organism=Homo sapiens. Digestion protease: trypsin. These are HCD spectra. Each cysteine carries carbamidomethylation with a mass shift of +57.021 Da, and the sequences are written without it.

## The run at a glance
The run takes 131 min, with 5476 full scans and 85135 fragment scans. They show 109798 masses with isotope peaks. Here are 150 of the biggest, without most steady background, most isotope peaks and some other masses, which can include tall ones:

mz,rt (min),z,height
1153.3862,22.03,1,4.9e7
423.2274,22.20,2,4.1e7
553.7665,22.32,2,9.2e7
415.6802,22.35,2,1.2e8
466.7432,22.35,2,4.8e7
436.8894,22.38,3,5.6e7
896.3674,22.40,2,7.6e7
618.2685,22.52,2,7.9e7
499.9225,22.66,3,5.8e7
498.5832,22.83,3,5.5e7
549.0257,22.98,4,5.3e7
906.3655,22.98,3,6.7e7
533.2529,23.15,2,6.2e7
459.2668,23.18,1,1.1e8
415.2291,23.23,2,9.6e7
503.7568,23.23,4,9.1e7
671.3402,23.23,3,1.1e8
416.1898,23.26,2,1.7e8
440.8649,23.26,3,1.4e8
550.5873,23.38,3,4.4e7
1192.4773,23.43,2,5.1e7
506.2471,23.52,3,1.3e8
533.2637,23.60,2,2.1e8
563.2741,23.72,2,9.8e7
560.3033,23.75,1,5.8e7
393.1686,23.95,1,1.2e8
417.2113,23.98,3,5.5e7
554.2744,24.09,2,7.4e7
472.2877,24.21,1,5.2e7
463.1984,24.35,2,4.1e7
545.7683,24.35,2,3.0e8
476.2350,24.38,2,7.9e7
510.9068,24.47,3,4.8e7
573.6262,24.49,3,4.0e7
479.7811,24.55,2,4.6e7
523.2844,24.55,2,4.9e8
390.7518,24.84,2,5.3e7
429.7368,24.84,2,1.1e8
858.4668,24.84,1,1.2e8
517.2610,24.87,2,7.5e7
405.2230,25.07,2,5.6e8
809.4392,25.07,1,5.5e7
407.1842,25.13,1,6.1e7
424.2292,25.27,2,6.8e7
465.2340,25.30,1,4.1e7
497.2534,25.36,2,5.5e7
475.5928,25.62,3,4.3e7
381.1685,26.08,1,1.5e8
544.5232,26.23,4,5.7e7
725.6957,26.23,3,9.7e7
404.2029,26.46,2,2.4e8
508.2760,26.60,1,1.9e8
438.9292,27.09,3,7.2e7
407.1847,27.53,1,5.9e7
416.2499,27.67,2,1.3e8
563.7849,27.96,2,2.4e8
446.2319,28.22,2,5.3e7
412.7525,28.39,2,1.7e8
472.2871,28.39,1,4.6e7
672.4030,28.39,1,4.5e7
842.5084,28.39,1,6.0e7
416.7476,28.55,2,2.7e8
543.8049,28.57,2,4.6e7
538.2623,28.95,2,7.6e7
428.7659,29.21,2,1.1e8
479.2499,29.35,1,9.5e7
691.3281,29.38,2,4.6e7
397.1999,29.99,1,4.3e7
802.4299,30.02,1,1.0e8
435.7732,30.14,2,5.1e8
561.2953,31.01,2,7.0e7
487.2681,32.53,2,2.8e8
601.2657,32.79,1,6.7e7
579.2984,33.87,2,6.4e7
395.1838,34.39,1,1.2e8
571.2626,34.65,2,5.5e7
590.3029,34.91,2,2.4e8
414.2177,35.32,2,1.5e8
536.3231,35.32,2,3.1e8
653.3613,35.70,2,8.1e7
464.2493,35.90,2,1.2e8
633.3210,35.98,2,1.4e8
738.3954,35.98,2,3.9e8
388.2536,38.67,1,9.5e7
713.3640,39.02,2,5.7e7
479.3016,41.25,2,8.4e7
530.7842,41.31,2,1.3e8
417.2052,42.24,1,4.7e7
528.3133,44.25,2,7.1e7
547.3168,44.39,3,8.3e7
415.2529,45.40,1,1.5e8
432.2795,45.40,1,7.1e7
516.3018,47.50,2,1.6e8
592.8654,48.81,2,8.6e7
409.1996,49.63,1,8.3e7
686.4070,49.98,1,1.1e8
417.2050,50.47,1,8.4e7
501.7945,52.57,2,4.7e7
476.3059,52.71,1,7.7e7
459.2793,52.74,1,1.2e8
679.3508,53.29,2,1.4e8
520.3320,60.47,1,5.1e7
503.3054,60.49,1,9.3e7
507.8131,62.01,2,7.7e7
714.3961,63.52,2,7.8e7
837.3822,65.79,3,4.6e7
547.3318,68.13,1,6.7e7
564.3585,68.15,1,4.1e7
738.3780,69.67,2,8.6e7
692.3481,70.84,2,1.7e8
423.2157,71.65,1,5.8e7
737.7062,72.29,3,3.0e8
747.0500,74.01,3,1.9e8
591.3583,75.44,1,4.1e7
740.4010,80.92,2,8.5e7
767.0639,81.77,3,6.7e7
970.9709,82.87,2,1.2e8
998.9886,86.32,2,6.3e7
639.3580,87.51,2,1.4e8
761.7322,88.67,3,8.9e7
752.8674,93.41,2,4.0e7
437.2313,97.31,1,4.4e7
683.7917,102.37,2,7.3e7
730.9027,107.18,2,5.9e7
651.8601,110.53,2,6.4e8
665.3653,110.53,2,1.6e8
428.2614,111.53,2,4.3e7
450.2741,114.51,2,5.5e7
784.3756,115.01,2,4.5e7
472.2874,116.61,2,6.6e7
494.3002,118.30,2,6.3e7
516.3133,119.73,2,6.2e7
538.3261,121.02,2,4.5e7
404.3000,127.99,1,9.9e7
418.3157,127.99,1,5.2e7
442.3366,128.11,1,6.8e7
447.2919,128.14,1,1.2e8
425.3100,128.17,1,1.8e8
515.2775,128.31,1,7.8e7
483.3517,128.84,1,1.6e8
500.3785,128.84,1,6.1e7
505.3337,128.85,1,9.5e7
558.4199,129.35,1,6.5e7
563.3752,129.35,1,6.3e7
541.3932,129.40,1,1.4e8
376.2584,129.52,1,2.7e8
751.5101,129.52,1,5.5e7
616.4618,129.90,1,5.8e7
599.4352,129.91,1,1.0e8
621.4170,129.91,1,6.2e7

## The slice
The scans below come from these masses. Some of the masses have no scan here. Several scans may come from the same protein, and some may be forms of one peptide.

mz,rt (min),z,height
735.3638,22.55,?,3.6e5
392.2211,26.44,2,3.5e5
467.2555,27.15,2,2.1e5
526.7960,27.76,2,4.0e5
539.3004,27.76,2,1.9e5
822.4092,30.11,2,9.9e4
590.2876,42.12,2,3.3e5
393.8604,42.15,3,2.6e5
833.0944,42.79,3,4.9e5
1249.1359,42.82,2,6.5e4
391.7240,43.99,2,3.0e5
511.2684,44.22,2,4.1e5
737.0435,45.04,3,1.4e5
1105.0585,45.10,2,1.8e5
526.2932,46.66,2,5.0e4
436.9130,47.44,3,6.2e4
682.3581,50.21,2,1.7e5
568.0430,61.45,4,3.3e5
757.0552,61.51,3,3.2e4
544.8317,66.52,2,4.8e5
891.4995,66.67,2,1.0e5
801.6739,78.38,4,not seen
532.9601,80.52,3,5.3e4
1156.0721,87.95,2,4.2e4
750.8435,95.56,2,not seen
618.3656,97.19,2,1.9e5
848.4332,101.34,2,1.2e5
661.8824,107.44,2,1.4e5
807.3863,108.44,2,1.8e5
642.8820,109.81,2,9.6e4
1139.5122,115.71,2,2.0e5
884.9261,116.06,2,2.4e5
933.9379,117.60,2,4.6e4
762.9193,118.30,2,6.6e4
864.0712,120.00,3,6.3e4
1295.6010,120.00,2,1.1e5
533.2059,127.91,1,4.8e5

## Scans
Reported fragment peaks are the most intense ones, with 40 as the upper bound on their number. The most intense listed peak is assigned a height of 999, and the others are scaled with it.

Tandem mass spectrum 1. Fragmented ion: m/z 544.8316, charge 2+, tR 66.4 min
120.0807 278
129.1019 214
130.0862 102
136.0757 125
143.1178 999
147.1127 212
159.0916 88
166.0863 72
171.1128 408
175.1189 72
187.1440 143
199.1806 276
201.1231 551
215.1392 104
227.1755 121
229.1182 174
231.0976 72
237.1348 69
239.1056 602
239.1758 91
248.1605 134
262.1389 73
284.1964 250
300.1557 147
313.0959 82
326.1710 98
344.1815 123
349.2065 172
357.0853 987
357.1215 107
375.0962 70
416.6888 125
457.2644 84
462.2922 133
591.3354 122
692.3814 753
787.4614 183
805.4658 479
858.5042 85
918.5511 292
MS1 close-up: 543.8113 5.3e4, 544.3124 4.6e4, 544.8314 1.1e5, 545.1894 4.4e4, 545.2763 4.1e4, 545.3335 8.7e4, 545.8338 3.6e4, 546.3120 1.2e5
Ions assigned:
  147.1127 y1
  248.1605 y2
  349.2065 y3
  462.2922 y4
  591.3354 y5
  692.3814 y6
  805.4658 y7
  918.5511 y8
  171.1128 b2
  284.1964 b3
  129.1019 y1-H2O
  130.0862 y1-NH3
  787.4614 y7-H2O
  143.1178 a2
  187.1440 internal LT-CO
  199.1806 internal IL-CO
  215.1392 internal LT
  227.1755 internal IL
  231.0976 internal TE
  326.1710 internal LTE-H2O
  344.1815 internal LTE
  457.2644 internal LLTE
Putative peptide: GILLTELTTK [99%]
Source protein: Proto-oncogene tyrosine-protein kinase Src (SRC, P12931)

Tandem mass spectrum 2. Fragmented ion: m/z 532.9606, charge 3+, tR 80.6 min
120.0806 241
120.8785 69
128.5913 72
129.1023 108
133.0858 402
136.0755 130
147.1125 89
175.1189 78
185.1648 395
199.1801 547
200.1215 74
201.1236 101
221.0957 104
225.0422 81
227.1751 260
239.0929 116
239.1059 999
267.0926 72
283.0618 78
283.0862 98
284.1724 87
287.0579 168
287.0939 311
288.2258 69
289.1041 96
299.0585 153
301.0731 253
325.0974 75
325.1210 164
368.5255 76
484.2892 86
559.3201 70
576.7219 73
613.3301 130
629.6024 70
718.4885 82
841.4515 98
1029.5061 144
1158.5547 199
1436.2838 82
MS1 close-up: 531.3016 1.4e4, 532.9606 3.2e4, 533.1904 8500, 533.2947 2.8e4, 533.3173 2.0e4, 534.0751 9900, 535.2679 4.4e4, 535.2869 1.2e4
Ions assigned:
  147.1125 y1
  284.1724 y2
  484.2892 y4
  613.3301 y5
  841.4515 y7
  1029.5061 y9
  1158.5547 y10
  227.1751 b2
  129.1023 y1-H2O
  199.1801 a2
Putative peptide: LILVEGMDIESLHK [99%]
Source protein: Nucleoporin NUP188 (NUP188, Q5SRE5)

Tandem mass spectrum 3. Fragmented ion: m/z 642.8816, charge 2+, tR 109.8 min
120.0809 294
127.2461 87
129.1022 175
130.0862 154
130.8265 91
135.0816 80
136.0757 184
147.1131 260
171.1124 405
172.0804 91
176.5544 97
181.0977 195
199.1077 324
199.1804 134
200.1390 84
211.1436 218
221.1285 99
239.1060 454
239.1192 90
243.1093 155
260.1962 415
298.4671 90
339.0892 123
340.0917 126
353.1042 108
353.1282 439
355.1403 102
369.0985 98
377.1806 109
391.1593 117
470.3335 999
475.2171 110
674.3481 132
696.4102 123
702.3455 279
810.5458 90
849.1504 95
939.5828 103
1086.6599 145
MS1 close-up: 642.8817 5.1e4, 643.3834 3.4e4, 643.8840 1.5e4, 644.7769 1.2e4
Ions assigned:
  147.1131 y1
  260.1962 y2
  470.3335 y4
  810.5458 y7
  939.5828 y8
  1086.6599 y9
  199.1077 b2
  475.2171 b4
  702.3455 b6
  129.1022 y1-H2O
  130.0862 y1-NH3
  181.0977 b2-H2O
  171.1124 a2
  674.3481 a6
  211.1436 internal IP
  391.1593 internal FEN
  120.0809 Imm-F
Putative peptide: PTFENLIPILK [99%]
Source protein: Non-receptor tyrosine-protein kinase TYK2 (TYK2, P29597)

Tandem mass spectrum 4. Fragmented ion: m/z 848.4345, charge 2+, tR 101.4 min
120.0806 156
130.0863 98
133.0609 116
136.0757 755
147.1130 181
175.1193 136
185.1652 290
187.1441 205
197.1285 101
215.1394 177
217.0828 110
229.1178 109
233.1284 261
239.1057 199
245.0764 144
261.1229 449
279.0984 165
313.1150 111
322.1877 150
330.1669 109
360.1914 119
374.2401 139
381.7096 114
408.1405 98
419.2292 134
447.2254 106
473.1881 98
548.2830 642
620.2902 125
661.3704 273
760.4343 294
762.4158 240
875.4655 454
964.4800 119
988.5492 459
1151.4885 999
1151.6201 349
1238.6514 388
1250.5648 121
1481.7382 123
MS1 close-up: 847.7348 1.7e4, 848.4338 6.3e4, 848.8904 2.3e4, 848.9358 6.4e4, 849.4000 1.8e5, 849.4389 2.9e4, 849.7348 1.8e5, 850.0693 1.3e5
Ions assigned:
  175.1193 y1
  322.1877 y2
  548.2830 y4
  661.3704 y5
  760.4343 y6
  875.4655 y7
  988.5492 y8
  1151.6201 y9
  1238.6514 y10
  1481.7382 y12
  215.1394 b2
  330.1669 b3
  197.1285 b2-H2O
  187.1441 a2
  217.0828 internal TD
  229.1178 internal ID
  120.0806 Imm-F
  136.0757 Imm-Y
Putative peptide: LTDQSYIDVLPEFR [99%]
Source protein: Hepatocyte growth factor receptor (MET, P08581)

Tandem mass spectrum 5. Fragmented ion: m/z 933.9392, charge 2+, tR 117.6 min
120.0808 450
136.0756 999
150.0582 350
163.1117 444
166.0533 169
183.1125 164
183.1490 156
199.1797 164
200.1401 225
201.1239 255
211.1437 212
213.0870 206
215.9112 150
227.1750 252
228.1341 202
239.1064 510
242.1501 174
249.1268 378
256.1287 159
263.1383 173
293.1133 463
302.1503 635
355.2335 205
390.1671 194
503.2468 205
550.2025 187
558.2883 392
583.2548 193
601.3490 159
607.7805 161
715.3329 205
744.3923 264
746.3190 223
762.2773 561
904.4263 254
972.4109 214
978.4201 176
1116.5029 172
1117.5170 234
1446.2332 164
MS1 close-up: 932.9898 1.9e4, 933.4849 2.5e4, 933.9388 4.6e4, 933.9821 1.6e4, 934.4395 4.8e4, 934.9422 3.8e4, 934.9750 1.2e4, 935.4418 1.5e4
Ions assigned:
  150.0582 y1
  249.1268 y2
  227.1750 b2
  355.2335 b3
  744.3923 b6
  904.4263 b7
  1116.5029 b9
  199.1797 a2
  390.1671 internal PEY
  503.2468 internal PLYE
  715.3329 internal PDPLYE
  762.2773 internal PEYCPD
  136.0756 Imm-Y
Putative peptide: LLQPEYCPDPLYEVM [99%]
Source protein: Hepatocyte growth factor receptor (MET, P08581)

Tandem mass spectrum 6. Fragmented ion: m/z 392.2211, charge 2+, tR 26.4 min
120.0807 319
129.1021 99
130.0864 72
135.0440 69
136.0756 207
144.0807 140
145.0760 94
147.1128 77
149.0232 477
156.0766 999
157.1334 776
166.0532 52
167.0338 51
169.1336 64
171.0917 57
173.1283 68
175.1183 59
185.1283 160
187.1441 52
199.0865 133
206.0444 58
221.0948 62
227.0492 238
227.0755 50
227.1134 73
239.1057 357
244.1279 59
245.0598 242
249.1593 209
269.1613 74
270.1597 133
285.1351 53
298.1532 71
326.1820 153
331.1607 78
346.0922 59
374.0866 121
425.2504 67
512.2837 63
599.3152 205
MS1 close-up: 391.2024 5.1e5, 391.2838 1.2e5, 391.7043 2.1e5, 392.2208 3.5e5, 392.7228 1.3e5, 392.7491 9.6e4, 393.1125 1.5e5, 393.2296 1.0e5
Ions assigned:
  156.0766 y1
  269.1613 y2
  326.1820 y3
  425.2504 y4
  512.2837 y5
  599.3152 y6
  185.1283 b2
  157.1334 a2
  244.1279 internal SVG
  331.1607 internal SSVG
Putative peptide: ALSSVGLH [99%]
Source protein: Spliceosome associated factor 3, U4/U6 recycling protein (SART3, Q15020)

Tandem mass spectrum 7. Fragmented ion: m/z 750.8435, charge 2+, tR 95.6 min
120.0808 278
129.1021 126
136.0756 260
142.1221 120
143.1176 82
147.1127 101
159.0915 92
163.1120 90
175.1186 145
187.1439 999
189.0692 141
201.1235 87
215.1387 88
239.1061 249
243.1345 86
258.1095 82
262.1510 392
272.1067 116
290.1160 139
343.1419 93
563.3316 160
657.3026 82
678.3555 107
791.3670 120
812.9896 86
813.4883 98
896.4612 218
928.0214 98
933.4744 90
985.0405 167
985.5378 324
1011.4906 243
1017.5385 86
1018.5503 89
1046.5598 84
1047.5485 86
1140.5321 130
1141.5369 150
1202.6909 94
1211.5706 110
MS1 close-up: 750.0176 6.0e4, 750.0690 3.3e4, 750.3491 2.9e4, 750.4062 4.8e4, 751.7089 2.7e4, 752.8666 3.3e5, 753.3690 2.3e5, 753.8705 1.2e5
Ions assigned:
  175.1186 y1
  563.3316 y4
  678.3555 y5
  896.4612 y7
  1011.4906 y8
  1140.5321 y9
  1211.5706 y10
  189.0692 b2
  290.1160 b3
  272.1067 b3-H2O
  343.1419 b4-H2O
  120.0808 Imm-F
  1141.5369 y9 isotope
Putative peptide: MGTAEDFADQFLR [99%]
Source protein: Surfeit locus protein 4 (SURF4, O15260)

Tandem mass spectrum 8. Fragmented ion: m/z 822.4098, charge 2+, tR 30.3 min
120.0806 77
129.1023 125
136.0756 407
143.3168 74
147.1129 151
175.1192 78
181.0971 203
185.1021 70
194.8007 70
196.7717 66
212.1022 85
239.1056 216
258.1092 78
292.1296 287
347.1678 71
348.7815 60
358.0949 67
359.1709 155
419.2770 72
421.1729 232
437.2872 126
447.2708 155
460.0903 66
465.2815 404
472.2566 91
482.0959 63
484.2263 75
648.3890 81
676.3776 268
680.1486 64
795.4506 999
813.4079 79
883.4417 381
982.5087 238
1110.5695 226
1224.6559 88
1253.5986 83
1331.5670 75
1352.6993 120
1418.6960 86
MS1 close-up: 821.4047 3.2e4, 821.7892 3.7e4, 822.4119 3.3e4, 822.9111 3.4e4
Ions assigned:
  175.1192 y1
  347.1678 y3
  484.2263 y4
  883.4417 y8
  982.5087 y9
  1110.5695 y10
  1352.6993 y12
  292.1296 b2
  421.1729 b3
  813.4079 parent-H2O^2+
  136.0756 Imm-Y
Putative peptide: YQELQVSAQLHGDR [99%]
Source protein: Keratin, type II cytoskeletal 78 (KRT78, Q8N1N4) (or a close relative), a common contaminant

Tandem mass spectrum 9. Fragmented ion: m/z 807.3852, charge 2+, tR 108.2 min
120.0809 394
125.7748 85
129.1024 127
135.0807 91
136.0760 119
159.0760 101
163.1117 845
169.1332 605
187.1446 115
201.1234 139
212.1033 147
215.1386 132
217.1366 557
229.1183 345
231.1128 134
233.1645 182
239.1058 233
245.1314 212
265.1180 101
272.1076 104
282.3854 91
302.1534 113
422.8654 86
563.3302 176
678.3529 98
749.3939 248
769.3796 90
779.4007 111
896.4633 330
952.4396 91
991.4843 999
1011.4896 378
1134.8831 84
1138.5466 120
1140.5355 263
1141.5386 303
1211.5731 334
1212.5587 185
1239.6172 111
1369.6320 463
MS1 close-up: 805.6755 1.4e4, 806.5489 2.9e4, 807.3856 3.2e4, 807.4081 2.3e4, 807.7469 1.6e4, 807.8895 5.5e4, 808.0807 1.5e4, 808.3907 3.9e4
Relative to scan 7, this peptide measures about 113.08 Da heavier. Recurring here: scan 7's y4, y5, y7, y8, y9 and y10. Moved by the same mass: scan 7's b2 to 302.1534 (b3 here).
Ions assigned:
  563.3302 y4
  678.3529 y5
  749.3939 y6
  896.4633 y7
  1011.4896 y8
  1140.5355 y9
  1211.5731 y10
  1369.6320 y12
  245.1314 b2
  302.1534 b3
  217.1366 a2
  120.0809 Imm-F
  1141.5386 y9 isotope
Putative peptide: LMGTAEDFADQFLR [99%]
Source protein: Surfeit locus protein 4 (SURF4, O15260)

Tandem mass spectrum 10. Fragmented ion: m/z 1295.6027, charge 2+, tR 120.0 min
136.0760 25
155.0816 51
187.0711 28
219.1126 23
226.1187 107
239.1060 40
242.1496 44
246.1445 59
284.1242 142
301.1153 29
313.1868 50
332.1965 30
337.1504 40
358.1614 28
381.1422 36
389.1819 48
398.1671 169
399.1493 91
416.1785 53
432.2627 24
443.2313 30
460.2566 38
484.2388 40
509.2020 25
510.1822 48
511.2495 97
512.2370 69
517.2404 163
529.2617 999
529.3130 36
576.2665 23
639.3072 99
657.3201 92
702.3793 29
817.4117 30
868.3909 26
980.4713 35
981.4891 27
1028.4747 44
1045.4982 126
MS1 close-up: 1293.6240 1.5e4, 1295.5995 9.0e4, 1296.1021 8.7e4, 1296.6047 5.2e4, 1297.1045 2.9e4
Ions assigned:
  246.1445 y2
  529.2617 y5
  657.3201 y6
  1045.4982 y9
  242.1496 b2
  313.1868 b3
  460.2566 b4
  702.3793 b6
  817.4117 b7
  980.4713 b8
  358.1614 y3-NH3
  511.2495 y5-H2O
  512.2370 y5-NH3
  639.3072 y6-H2O
  1028.4747 y9-NH3
  443.2313 b4-NH3
  432.2627 a4
  155.0816 internal PG
  187.0711 internal GE
  219.1126 internal AF
  226.1187 internal PQ
  284.1242 internal PGE
  301.1153 internal GEN
  332.1965 internal AFL
  389.1819 internal PQY
  398.1671 internal PGEN
  517.2404 internal PQYQ
  136.0760 Imm-Y
Putative peptide: LQAFLEDYFTSTEPQYQPGENL [90%]
Source protein: Proto-oncogene tyrosine-protein kinase Src (SRC, P12931)

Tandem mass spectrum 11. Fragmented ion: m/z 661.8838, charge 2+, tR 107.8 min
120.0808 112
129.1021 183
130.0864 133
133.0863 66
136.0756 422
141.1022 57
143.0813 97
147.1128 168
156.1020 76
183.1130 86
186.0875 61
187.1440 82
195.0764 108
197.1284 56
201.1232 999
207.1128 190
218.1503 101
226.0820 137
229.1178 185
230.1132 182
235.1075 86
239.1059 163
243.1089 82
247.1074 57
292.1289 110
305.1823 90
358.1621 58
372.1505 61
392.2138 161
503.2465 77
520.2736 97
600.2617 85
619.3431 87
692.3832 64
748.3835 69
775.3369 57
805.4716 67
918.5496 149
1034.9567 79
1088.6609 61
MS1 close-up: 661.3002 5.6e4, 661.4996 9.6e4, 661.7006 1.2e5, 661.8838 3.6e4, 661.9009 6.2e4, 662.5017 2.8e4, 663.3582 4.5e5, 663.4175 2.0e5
Relative to scan 1, the neutral mass is about 234.10 Da heavier. Recurring here: that scan's y1, y6, y7 and y8.
Ions assigned:
  147.1128 y1
  692.3832 y6
  805.4716 y7
  918.5496 y8
  1088.6609 y10
  235.1075 b2
  292.1289 b3
  129.1021 y1-H2O
  130.0864 y1-NH3
  207.1128 a2
  120.0808 Imm-F
Putative peptide: SFGILLTELTTK [99%]
Source protein: Proto-oncogene tyrosine-protein kinase Src (SRC, P12931)

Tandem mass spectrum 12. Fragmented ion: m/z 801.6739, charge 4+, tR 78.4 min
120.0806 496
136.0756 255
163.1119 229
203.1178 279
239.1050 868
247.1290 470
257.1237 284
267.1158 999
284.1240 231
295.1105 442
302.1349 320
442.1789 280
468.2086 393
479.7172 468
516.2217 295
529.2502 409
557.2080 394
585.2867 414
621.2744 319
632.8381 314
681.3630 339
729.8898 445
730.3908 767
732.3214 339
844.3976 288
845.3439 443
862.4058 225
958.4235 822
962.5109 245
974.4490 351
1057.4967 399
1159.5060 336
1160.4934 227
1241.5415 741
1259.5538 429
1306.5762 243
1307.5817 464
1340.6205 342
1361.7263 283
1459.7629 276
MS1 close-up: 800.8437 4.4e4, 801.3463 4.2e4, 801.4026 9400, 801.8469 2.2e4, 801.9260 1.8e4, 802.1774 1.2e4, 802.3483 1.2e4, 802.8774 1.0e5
Ions assigned:
  632.8381 y12^2+
  1361.7263 y13
  681.3630 y13^2+
  729.8898 y14^2+
  302.1349 b3
  284.1240 b3-H2O
  585.2867 b6-H2O
  730.3908 y14^2+ isotope
Putative peptide: [Acetyl]-STATTVAPAGIPATPGPVNPPPPEVSNPSKPGR [60%]
Source protein: Bromodomain-containing protein 3 (BRD3, Q15059), if the peptide is right

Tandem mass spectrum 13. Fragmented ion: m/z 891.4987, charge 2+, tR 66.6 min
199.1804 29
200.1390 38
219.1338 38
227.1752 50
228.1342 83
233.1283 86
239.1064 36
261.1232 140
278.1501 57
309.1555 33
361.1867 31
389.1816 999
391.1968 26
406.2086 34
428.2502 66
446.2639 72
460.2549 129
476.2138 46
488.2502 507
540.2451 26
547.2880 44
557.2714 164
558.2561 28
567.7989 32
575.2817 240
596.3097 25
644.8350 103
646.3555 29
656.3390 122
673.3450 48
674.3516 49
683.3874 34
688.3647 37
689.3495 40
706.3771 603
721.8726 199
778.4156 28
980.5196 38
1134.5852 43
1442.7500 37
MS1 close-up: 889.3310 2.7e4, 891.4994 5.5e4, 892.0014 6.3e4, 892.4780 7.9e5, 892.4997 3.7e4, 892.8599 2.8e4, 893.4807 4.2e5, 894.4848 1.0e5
Ions assigned:
  683.3874 y7
  980.5196 y10
  1134.5852 y12
  567.7989 y12^2+
  596.3097 y13^2+
  644.8350 y14^2+
  673.3450 y15^2+
  1442.7500 y16
  721.8726 y16^2+
  778.4156 y17^2+
  227.1752 b2
  199.1804 a2
Putative peptide: ILLPGPGPGPAEPVASGPR [90%]
Source protein: Serine/threonine-protein kinase N3 (PKN3, Q6P5Z2)

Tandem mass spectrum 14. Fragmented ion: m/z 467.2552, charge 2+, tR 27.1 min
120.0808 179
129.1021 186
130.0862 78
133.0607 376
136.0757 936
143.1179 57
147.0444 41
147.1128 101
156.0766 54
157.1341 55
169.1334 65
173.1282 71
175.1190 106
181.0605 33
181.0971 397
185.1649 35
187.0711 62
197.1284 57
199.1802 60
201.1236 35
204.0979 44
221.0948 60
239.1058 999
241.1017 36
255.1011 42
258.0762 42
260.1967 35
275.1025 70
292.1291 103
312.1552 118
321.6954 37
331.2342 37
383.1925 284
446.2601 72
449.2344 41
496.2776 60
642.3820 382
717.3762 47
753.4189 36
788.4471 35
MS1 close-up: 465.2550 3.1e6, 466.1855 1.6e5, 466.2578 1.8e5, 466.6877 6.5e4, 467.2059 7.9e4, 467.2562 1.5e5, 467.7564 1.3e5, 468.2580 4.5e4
Ions assigned:
  147.1128 y1
  260.1967 y2
  331.2342 y3
  446.2601 y4
  642.3820 y6
  321.6954 y6^2+
  292.1291 b2
  129.1021 y1-H2O
  130.0862 y1-NH3
  753.4189 y7-NH3
  275.1025 b2-NH3
  312.1552 internal PVD
  383.1925 internal PVDA
  496.2776 internal PVDAI
  136.0757 Imm-Y
Putative peptide: YQPVDAIK [99%]
Source protein: Bromodomain-containing protein 3 (BRD3, Q15059)

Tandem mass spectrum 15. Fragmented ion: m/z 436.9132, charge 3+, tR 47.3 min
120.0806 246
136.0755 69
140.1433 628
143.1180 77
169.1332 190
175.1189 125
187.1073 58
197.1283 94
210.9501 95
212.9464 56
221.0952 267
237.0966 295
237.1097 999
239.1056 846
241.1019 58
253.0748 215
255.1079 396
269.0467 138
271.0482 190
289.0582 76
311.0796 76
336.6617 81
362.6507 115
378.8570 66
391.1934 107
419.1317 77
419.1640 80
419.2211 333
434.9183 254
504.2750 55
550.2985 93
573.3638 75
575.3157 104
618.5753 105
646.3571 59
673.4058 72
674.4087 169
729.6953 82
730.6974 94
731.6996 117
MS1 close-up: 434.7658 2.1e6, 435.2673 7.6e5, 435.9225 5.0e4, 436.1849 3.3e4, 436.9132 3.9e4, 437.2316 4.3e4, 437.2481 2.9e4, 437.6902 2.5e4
Ions assigned:
  175.1189 y1
  391.1934 y3
  504.2750 y4
  575.3157 y5
  646.3571 y6
  550.2985 b5
  143.1180 a2
Putative peptide: IGIHELAAISER [90%]
Source protein: Histidine ammonia-lyase (HAL, P42357)

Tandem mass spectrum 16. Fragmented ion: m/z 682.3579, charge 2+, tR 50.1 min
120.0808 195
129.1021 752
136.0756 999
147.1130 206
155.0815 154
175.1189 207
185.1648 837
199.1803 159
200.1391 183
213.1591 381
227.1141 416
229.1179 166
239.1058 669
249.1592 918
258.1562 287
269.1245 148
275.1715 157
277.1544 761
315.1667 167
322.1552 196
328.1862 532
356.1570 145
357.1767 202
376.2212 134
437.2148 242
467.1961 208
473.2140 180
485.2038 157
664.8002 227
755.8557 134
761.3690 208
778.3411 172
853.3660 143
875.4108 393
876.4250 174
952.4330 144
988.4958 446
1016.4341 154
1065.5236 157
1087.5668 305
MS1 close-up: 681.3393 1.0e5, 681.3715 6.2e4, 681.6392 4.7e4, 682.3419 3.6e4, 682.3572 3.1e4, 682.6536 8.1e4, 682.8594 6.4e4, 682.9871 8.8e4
Ions assigned:
  147.1130 y1
  275.1715 y2
  761.3690 y6
  875.4108 y7
  988.4958 y8
  1087.5668 y9
  277.1544 b2
  376.2212 b3
  129.1021 y1-H2O
  249.1592 a2
  357.1767 internal LNE
  136.0756 Imm-Y
Putative peptide: IYVLNEEDLQK [99%]
Source protein: Hepatocyte growth factor receptor (MET, P08581)

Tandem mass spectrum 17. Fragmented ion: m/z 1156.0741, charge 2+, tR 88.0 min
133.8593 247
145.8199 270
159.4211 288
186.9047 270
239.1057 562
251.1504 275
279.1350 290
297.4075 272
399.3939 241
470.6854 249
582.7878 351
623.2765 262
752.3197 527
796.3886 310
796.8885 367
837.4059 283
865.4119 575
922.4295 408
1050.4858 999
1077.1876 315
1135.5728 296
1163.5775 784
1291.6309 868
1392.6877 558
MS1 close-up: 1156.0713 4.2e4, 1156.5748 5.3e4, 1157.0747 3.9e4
Ions assigned:
  251.1504 b2
  623.2765 b5
  752.3197 b6
  865.4119 b7
  922.4295 b8
  1050.4858 b9
  1163.5775 b10
  1291.6309 b11
  1392.6877 b12
  796.3886 b14^2+
  837.4059 a7
  1135.5728 a10
  796.8885 b14^2+ isotope
Putative peptide: HLNEEELGQLQTQASDTSVVL [99%]
Source protein: Keratin, type II cytoskeletal 78 (KRT78, Q8N1N4) (or a close relative), a common contaminant

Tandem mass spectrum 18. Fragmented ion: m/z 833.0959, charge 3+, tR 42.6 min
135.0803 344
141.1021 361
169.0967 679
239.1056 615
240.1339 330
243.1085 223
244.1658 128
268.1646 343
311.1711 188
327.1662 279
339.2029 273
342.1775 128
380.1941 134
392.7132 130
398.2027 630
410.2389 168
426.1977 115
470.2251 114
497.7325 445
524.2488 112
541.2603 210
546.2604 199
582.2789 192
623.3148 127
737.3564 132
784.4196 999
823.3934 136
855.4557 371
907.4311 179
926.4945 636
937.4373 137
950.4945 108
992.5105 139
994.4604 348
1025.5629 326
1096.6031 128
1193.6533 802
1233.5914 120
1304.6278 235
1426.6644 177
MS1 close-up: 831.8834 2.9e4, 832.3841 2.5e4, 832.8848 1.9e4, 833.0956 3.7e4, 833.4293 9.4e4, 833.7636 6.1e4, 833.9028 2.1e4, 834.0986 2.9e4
Ions assigned:
  244.1658 y2
  784.4196 y8
  392.7132 y8^2+
  855.4557 y9
  926.4945 y10
  1025.5629 y11
  1096.6031 y12
  1193.6533 y13
  327.1662 b4
  398.2027 b5
  623.3148 b7
  823.3934 b9
  937.4373 b10
  994.4604 b11
  1233.5914 b14
  1304.6278 b15
  380.1941 b5-H2O
  141.1021 internal AP-CO
  169.0967 internal AP
  240.1339 internal AAP
  268.1646 internal PAV
  311.1711 internal AAAP
  339.2029 internal APAV
  410.2389 internal PAVAA
  426.1977 internal PQAE
  470.2251 internal PAATE
  541.2603 internal PAATEA
Putative peptide: PSAAAPQAENGPAAAPAVAAPAATEAPK [99%]
Source protein: Spliceosome associated factor 3, U4/U6 recycling protein (SART3, Q15020)

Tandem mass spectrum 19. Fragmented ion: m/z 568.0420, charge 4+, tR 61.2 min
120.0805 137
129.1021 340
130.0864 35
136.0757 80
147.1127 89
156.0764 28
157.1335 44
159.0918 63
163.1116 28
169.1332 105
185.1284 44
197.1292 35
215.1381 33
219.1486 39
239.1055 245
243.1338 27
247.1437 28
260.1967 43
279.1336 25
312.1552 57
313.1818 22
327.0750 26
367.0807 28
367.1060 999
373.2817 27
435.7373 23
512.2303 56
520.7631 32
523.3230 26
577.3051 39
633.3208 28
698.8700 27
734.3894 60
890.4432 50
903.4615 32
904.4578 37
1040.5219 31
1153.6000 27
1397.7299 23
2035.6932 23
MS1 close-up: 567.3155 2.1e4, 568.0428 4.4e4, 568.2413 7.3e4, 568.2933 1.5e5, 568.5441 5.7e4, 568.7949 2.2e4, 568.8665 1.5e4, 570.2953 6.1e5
Ions assigned:
  147.1127 y1
  260.1967 y2
  373.2817 y3
  313.1818 y5^2+
  903.4615 y7
  1040.5219 y8
  520.7631 y8^2+
  1153.6000 y9
  577.3051 y9^2+
  129.1021 y1-H2O
  130.0864 y1-NH3
  633.3208 y10-NH3^2+
  136.0757 Imm-Y
Putative peptide: YKPVDAEALELHDYHDIIK [90%]
Source protein: Bromodomain-containing protein 3 (BRD3, Q15059)

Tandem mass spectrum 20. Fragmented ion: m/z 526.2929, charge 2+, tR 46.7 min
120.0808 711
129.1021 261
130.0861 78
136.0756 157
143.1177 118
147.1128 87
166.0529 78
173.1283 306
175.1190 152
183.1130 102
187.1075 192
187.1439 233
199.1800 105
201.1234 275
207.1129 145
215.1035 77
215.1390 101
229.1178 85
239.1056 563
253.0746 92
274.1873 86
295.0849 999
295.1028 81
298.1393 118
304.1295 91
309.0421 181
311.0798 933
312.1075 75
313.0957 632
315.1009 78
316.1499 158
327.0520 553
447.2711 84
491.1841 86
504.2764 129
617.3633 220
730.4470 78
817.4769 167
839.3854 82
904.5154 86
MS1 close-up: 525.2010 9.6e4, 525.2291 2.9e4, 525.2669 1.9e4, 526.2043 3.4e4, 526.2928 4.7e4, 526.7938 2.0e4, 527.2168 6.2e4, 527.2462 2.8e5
Ions assigned:
  175.1190 y1
  274.1873 y2
  504.2764 y4
  617.3633 y5
  730.4470 y6
  817.4769 y7
  904.5154 y8
  304.1295 b3-H2O
  207.1129 a2
  120.0808 Imm-F
Putative peptide: FSSIITEVR [98%]
Source protein: Keratin, type II cytoskeletal 78 (KRT78, Q8N1N4) (or a close relative), a common contaminant

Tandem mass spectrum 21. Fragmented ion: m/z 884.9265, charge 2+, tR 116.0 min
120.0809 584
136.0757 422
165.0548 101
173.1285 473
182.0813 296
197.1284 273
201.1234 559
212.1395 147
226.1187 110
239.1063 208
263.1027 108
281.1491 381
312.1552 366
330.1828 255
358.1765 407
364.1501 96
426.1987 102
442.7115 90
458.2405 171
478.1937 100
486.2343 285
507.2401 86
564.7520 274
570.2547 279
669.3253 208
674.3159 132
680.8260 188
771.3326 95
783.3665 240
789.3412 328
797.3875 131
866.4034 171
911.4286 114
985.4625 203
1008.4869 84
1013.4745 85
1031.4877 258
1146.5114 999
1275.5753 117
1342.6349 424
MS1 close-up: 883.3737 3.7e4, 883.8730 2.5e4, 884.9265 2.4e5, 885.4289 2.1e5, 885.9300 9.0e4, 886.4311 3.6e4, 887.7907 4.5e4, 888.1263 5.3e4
Ions assigned:
  182.0813 y1
  281.1491 y2
  226.1187 b3
  486.2343 b5
  797.3875 b8
  911.4286 b9
  458.2405 a5
  312.1552 internal PDV
  358.1765 internal PPY
  364.1501 internal TFD
  426.1987 internal PDVN
  478.1937 internal NTFD
  570.2547 internal PPYPD
  669.3253 internal PPYPDV
  674.3159 internal PDVNTF
  120.0809 Imm-F
  136.0757 Imm-Y
Putative peptide: GAPPYPDVNTFDITVY [90%]
Source protein: Hepatocyte growth factor receptor (MET, P08581)

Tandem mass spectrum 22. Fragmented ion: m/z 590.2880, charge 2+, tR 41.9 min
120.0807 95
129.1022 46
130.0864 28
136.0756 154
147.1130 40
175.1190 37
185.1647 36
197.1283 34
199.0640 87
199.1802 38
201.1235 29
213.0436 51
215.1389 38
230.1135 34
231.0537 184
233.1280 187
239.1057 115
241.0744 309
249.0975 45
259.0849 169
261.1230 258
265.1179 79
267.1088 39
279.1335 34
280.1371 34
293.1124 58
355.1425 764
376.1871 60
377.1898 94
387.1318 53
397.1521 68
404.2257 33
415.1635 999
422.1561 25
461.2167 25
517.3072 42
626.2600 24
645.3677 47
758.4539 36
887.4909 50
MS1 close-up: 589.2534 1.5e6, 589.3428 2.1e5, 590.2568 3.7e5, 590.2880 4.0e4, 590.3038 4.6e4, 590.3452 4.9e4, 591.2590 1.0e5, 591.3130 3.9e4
Ions assigned:
  147.1130 y1
  267.1088 b2
  129.1022 y1-H2O
  130.0864 y1-NH3
  249.0975 b2-H2O
  626.2600 b5-H2O
  120.0807 Imm-F
  136.0756 Imm-Y
Putative peptide: EHVYDLFEK [90%]
Source protein: Spliceosome associated factor 3, U4/U6 recycling protein (SART3, Q15020)
Another precursor seems to contribute: YEELQITAGR [z=2] - y1 175.1190, b2 293.1124, y4 404.2257, b3 422.1561, y5 517.3072, y6 645.3677, y7 758.4539, y8 887.4909

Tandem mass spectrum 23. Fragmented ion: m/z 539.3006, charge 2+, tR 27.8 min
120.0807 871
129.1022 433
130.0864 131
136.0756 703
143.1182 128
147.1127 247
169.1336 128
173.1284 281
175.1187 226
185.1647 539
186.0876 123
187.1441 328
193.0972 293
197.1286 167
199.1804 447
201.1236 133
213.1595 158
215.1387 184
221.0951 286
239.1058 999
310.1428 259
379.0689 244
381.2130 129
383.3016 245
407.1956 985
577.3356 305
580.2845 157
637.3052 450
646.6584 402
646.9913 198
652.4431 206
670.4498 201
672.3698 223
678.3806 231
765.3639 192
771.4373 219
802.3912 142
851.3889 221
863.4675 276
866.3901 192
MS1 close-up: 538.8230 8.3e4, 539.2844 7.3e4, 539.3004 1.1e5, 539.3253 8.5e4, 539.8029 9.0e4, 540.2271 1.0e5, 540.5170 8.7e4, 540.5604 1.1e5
Ions assigned:
  147.1127 y1
  381.2130 y3
  577.3356 y5
  678.3806 y6
  863.4675 y8
  215.1387 b2
  129.1022 y1-H2O
  130.0864 y1-NH3
  197.1286 b2-H2O
  187.1441 a2
  120.0807 Imm-F
Putative peptide: LTGQTPVFSK [99%]
Source protein: Large ribosomal subunit protein uL5 (RPL11, P62913)

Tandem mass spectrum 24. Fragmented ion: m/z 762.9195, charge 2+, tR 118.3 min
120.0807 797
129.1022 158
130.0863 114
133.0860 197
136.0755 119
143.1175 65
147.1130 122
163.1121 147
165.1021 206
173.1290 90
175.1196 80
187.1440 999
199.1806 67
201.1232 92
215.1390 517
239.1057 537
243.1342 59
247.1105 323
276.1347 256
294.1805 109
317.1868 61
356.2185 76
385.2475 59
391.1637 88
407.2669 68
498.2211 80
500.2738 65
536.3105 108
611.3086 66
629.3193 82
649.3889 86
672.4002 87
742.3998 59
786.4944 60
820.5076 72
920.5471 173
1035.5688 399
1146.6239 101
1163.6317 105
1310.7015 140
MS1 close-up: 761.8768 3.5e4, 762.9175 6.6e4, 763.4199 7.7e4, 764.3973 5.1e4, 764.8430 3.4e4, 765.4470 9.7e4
Ions assigned:
  147.1130 y1
  294.1805 y2
  407.2669 y3
  536.3105 y4
  649.3889 y5
  920.5471 y8
  1035.5688 y9
  1163.6317 y10
  1310.7015 y11
  215.1390 b2
  129.1022 y1-H2O
  130.0863 y1-NH3
  187.1440 a2
  243.1342 internal LE
  276.1347 internal FQ
  356.2185 internal LLE
  385.2475 internal TGLL
  391.1637 internal FQD
  120.0807 Imm-F
Putative peptide: TLFQDTGLLEIFK [99%]
Source protein: cGMP-inhibited 3',5'-cyclic phosphodiesterase 3B (PDE3B, Q13370)

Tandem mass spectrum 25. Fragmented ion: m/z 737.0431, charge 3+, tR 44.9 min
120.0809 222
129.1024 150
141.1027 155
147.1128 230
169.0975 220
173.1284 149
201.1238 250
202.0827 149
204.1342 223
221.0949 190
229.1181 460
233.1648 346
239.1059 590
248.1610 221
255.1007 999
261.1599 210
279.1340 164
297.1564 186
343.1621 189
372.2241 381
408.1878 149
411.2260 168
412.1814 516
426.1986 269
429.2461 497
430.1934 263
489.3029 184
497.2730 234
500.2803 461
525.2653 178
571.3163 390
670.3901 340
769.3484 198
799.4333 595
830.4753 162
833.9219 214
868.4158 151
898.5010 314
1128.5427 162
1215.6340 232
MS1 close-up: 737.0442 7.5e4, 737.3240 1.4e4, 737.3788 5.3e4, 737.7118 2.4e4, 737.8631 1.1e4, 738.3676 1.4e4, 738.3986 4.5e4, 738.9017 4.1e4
Ions assigned:
  147.1128 y1
  204.1342 y2
  372.2241 y4
  429.2461 y5
  500.2803 y6
  571.3163 y7
  670.3901 y8
  799.4333 y9
  898.5010 y10
  833.9219 y18^2+
  229.1181 b2
  343.1621 b3
  430.1934 b4
  129.1024 y1-H2O
  412.1814 b4-H2O
  525.2653 b5-H2O
  201.1238 a2
  141.1027 internal PA-CO
  169.0975 internal PA
  202.0827 internal NS
  297.1564 internal PAAG
  426.1986 internal PAAGE
Putative peptide: VENSIPAAGETQNVEVAAGPAGK [99%]
Source protein: Spliceosome associated factor 3, U4/U6 recycling protein (SART3, Q15020)

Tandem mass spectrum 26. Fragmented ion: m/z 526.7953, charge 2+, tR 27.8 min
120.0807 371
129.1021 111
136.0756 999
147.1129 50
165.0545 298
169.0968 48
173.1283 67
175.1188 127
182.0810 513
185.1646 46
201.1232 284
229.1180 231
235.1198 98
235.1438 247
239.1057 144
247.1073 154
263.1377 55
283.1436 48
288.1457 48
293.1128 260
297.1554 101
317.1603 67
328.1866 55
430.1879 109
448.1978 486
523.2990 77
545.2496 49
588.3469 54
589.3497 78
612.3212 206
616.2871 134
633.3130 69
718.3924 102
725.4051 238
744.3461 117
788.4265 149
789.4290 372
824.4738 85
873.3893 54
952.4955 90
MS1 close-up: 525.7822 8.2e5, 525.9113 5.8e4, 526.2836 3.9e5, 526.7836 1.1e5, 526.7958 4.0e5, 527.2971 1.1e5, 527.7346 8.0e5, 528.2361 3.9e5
Ions assigned:
  175.1188 y1
  612.3212 y5
  725.4051 y6
  824.4738 y7
  229.1180 b2
  328.1866 b3
  201.1232 a2
Putative peptide: DLVLSVHNR [98%]
Source protein: Spliceosome associated factor 3, U4/U6 recycling protein (SART3, Q15020)

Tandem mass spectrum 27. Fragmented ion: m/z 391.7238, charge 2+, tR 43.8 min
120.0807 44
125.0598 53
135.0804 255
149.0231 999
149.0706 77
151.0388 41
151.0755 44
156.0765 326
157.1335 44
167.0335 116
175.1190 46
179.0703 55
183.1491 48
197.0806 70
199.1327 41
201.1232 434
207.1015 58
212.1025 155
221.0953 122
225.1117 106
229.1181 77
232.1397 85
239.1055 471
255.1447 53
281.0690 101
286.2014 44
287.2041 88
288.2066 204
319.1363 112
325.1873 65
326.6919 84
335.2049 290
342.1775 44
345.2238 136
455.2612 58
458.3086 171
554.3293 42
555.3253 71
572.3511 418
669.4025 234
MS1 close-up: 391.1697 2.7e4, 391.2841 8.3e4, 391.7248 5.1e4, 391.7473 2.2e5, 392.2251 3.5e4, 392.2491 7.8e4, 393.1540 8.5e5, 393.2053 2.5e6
Against scan 26, this peptide measures about 270.14 Da lighter. Shared peaks include scan 26's b2. Shifted by that mass: scan 26's y5 to 342.1775 (y3 here), y6 to 455.2612 (y4 here), y7 to 554.3293 (y5 here).
Ions assigned:
  156.0765 y1
  255.1447 y2
  342.1775 y3
  455.2612 y4
  554.3293 y5
  229.1181 b2
  201.1232 a2
Putative peptide: DLVLSVH [80%]
Source protein: Spliceosome associated factor 3, U4/U6 recycling protein (SART3, Q15020), if the peptide is right

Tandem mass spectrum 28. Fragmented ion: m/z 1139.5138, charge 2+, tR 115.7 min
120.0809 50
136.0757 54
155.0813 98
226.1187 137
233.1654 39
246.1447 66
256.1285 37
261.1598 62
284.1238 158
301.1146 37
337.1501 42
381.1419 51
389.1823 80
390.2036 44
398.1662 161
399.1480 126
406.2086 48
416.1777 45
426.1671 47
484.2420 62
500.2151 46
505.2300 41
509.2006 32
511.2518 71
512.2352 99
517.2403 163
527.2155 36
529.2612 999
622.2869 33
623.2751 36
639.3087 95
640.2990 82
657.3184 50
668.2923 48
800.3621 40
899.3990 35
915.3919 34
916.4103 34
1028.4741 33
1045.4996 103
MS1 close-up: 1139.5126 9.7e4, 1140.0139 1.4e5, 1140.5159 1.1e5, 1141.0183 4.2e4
Against scan 10, this peptide measures about 312.18 Da lighter. The peaks in common include that scan's y2, y5, y6 and y9. Shifted by that mass: that scan's b6 to 390.2036 (b3 here), b7 to 505.2300 (b4 here), b8 to 668.2923 (b5 here).
Ions assigned:
  246.1447 y2
  529.2612 y5
  657.3184 y6
  1045.4996 y9
  261.1598 b2
  390.2036 b3
  505.2300 b4
  668.2923 b5
  916.4103 b7
  511.2518 y5-H2O
  512.2352 y5-NH3
  639.3087 y6-H2O
  640.2990 y6-NH3
  1028.4741 y9-NH3
  233.1654 a2
  155.0813 internal PG
  226.1187 internal PQ
  284.1238 internal PGE
  301.1146 internal GEN
  389.1823 internal PQY
  398.1662 internal PGEN
  426.1671 internal DYF
  517.2403 internal PQYQ
  527.2155 internal DYFT
  120.0809 Imm-F
  136.0757 Imm-Y
Putative peptide: FLEDYFTSTEPQYQPGENL [99%]
Source protein: Proto-oncogene tyrosine-protein kinase Src (SRC, P12931)

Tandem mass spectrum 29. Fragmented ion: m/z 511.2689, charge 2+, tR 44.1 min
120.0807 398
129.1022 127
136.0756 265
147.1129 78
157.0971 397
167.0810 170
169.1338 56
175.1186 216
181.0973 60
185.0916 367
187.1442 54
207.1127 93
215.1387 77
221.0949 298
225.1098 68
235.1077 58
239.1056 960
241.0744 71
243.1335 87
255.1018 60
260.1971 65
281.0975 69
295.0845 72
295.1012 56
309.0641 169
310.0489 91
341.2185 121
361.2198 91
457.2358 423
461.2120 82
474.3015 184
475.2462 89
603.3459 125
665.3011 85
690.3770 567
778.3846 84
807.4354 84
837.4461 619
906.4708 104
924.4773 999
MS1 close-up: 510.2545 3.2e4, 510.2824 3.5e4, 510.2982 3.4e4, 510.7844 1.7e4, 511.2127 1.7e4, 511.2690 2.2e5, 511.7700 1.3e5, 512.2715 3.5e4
Ions assigned:
  175.1186 y1
  361.2198 y3
  474.3015 y4
  603.3459 y5
  690.3770 y6
  837.4461 y7
  924.4773 y8
  185.0916 b2
  906.4708 y8-H2O
  167.0810 b2-H2O
  157.0971 a2
  207.1127 internal SF-CO
  215.1387 internal EL-CO
  235.1077 internal SF
  243.1335 internal EL
  120.0807 Imm-F
Putative peptide: PSFSELVSR [99%]
Source protein: Hepatocyte growth factor receptor (MET, P08581)

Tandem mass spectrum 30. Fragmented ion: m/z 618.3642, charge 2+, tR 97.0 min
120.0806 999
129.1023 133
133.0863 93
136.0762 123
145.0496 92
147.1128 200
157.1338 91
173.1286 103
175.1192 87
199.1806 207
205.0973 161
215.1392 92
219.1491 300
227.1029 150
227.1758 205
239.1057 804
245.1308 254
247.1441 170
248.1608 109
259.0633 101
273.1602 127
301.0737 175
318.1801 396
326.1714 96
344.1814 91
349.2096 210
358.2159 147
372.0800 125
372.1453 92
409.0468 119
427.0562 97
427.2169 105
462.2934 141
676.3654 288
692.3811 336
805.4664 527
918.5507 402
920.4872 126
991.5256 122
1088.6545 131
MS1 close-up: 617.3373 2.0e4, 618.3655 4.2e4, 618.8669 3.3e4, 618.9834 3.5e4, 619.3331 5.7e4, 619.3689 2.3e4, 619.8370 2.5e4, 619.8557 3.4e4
Relative to scan 11, the neutral mass is about 87.04 Da lighter. Recurring here: that scan's y1, y6, y7, y8 and y10.
Ions assigned:
  147.1128 y1
  248.1608 y2
  349.2096 y3
  462.2934 y4
  692.3811 y6
  805.4664 y7
  918.5507 y8
  1088.6545 y10
  205.0973 b2
  318.1801 b3
  129.1023 y1-H2O
  199.1806 internal IL-CO
  215.1392 internal LT
  227.1758 internal IL
  326.1714 internal LTE-H2O
  344.1814 internal LTE
  120.0806 Imm-F
Putative peptide: FGILLTELTTK [99%]
Source protein: Proto-oncogene tyrosine-protein kinase Src (SRC, P12931)

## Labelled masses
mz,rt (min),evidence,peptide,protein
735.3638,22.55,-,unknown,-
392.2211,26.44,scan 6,ALSSVGLH,SART3
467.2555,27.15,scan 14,YQPVDAIK,BRD3
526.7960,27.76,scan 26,DLVLSVHNR,SART3
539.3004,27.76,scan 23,LTGQTPVFSK,RPL11
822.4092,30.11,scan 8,YQELQVSAQLHGDR,"KRT78 (or a close relative), a contaminant"
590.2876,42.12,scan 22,EHVYDLFEK,SART3
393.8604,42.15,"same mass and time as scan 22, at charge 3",EHVYDLFEK,SART3
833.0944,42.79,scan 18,PSAAAPQAENGPAAAPAVAAPAATEAPK,SART3
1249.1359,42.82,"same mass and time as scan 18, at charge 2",PSAAAPQAENGPAAAPAVAAPAATEAPK,SART3
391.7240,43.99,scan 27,DLVLSVH (uncertain),"SART3, if the peptide is right"
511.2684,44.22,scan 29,PSFSELVSR,MET
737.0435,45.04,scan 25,VENSIPAAGETQNVEVAAGPAGK,SART3
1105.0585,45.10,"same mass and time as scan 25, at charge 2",VENSIPAAGETQNVEVAAGPAGK,SART3
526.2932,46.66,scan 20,FSSIITEVR,"KRT78 (or a close relative), a contaminant"
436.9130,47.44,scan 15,IGIHELAAISER,HAL
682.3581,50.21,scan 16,IYVLNEEDLQK,MET
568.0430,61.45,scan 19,YKPVDAEALELHDYHDIIK,BRD3
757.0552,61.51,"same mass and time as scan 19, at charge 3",YKPVDAEALELHDYHDIIK,BRD3
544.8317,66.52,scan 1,GILLTELTTK,SRC
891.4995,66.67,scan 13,ILLPGPGPGPAEPVASGPR,PKN3
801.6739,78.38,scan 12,[Acetyl]-STATTVAPAGIPATPGPVNPPPPEVSNPSKPGR (uncertain),"BRD3, if the peptide is right"
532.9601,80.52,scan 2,LILVEGMDIESLHK,NUP188
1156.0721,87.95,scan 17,HLNEEELGQLQTQASDTSVVL,"KRT78 (or a close relative), a contaminant"
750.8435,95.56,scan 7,MGTAEDFADQFLR,SURF4
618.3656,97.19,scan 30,FGILLTELTTK,SRC
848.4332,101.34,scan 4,LTDQSYIDVLPEFR,MET
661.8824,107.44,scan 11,SFGILLTELTTK,SRC
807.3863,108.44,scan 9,LMGTAEDFADQFLR,SURF4
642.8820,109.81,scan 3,PTFENLIPILK,TYK2
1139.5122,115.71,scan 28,FLEDYFTSTEPQYQPGENL,SRC
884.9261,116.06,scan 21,GAPPYPDVNTFDITVY,MET
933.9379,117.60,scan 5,LLQPEYCPDPLYEVM,MET
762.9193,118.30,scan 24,TLFQDTGLLEIFK,PDE3B
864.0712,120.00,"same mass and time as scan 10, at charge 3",LQAFLEDYFTSTEPQYQPGENL,SRC
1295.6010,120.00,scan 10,LQAFLEDYFTSTEPQYQPGENL,SRC
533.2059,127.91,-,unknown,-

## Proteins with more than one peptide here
- Scans 1, 10, 11, 28 and 30: 5 peptides of Proto-oncogene tyrosine-protein kinase Src (SRC, P12931). These scans cover residues 450-461 and 515-536 of its 536 residues.
- Scans 4, 5, 16, 21 and 29: 5 peptides of Hepatocyte growth factor receptor (MET, P08581). These scans cover residues 70-80, 229-242, 1280-1295, 1302-1316 and 1328-1336 of its 1390 residues.
- Scans 6, 18, 22, 25 and 26: 5 peptides of Spliceosome associated factor 3, U4/U6 recycling protein (SART3, Q15020). These scans cover residues 167-175, 213-220, 362-370, 647-669 and 923-950 of its 963 residues. Scan 27 may belong here too.
- Scans 7 and 9: 2 peptides of Surfeit locus protein 4 (SURF4, O15260). These scans cover residues 6-19 of its 269 residues.
- Scans 8, 17 and 20: 3 peptides of Keratin, type II cytoskeletal 78 (KRT78, Q8N1N4), a common contaminant. These scans cover residues 248-268, 278-286 and 308-321 of its 520 residues.
- Scans 14 and 19: 2 peptides of Bromodomain-containing protein 3 (BRD3, Q15059). These scans cover residues 60-67 and 335-353 of its 726 residues. Scan 12 may belong here too.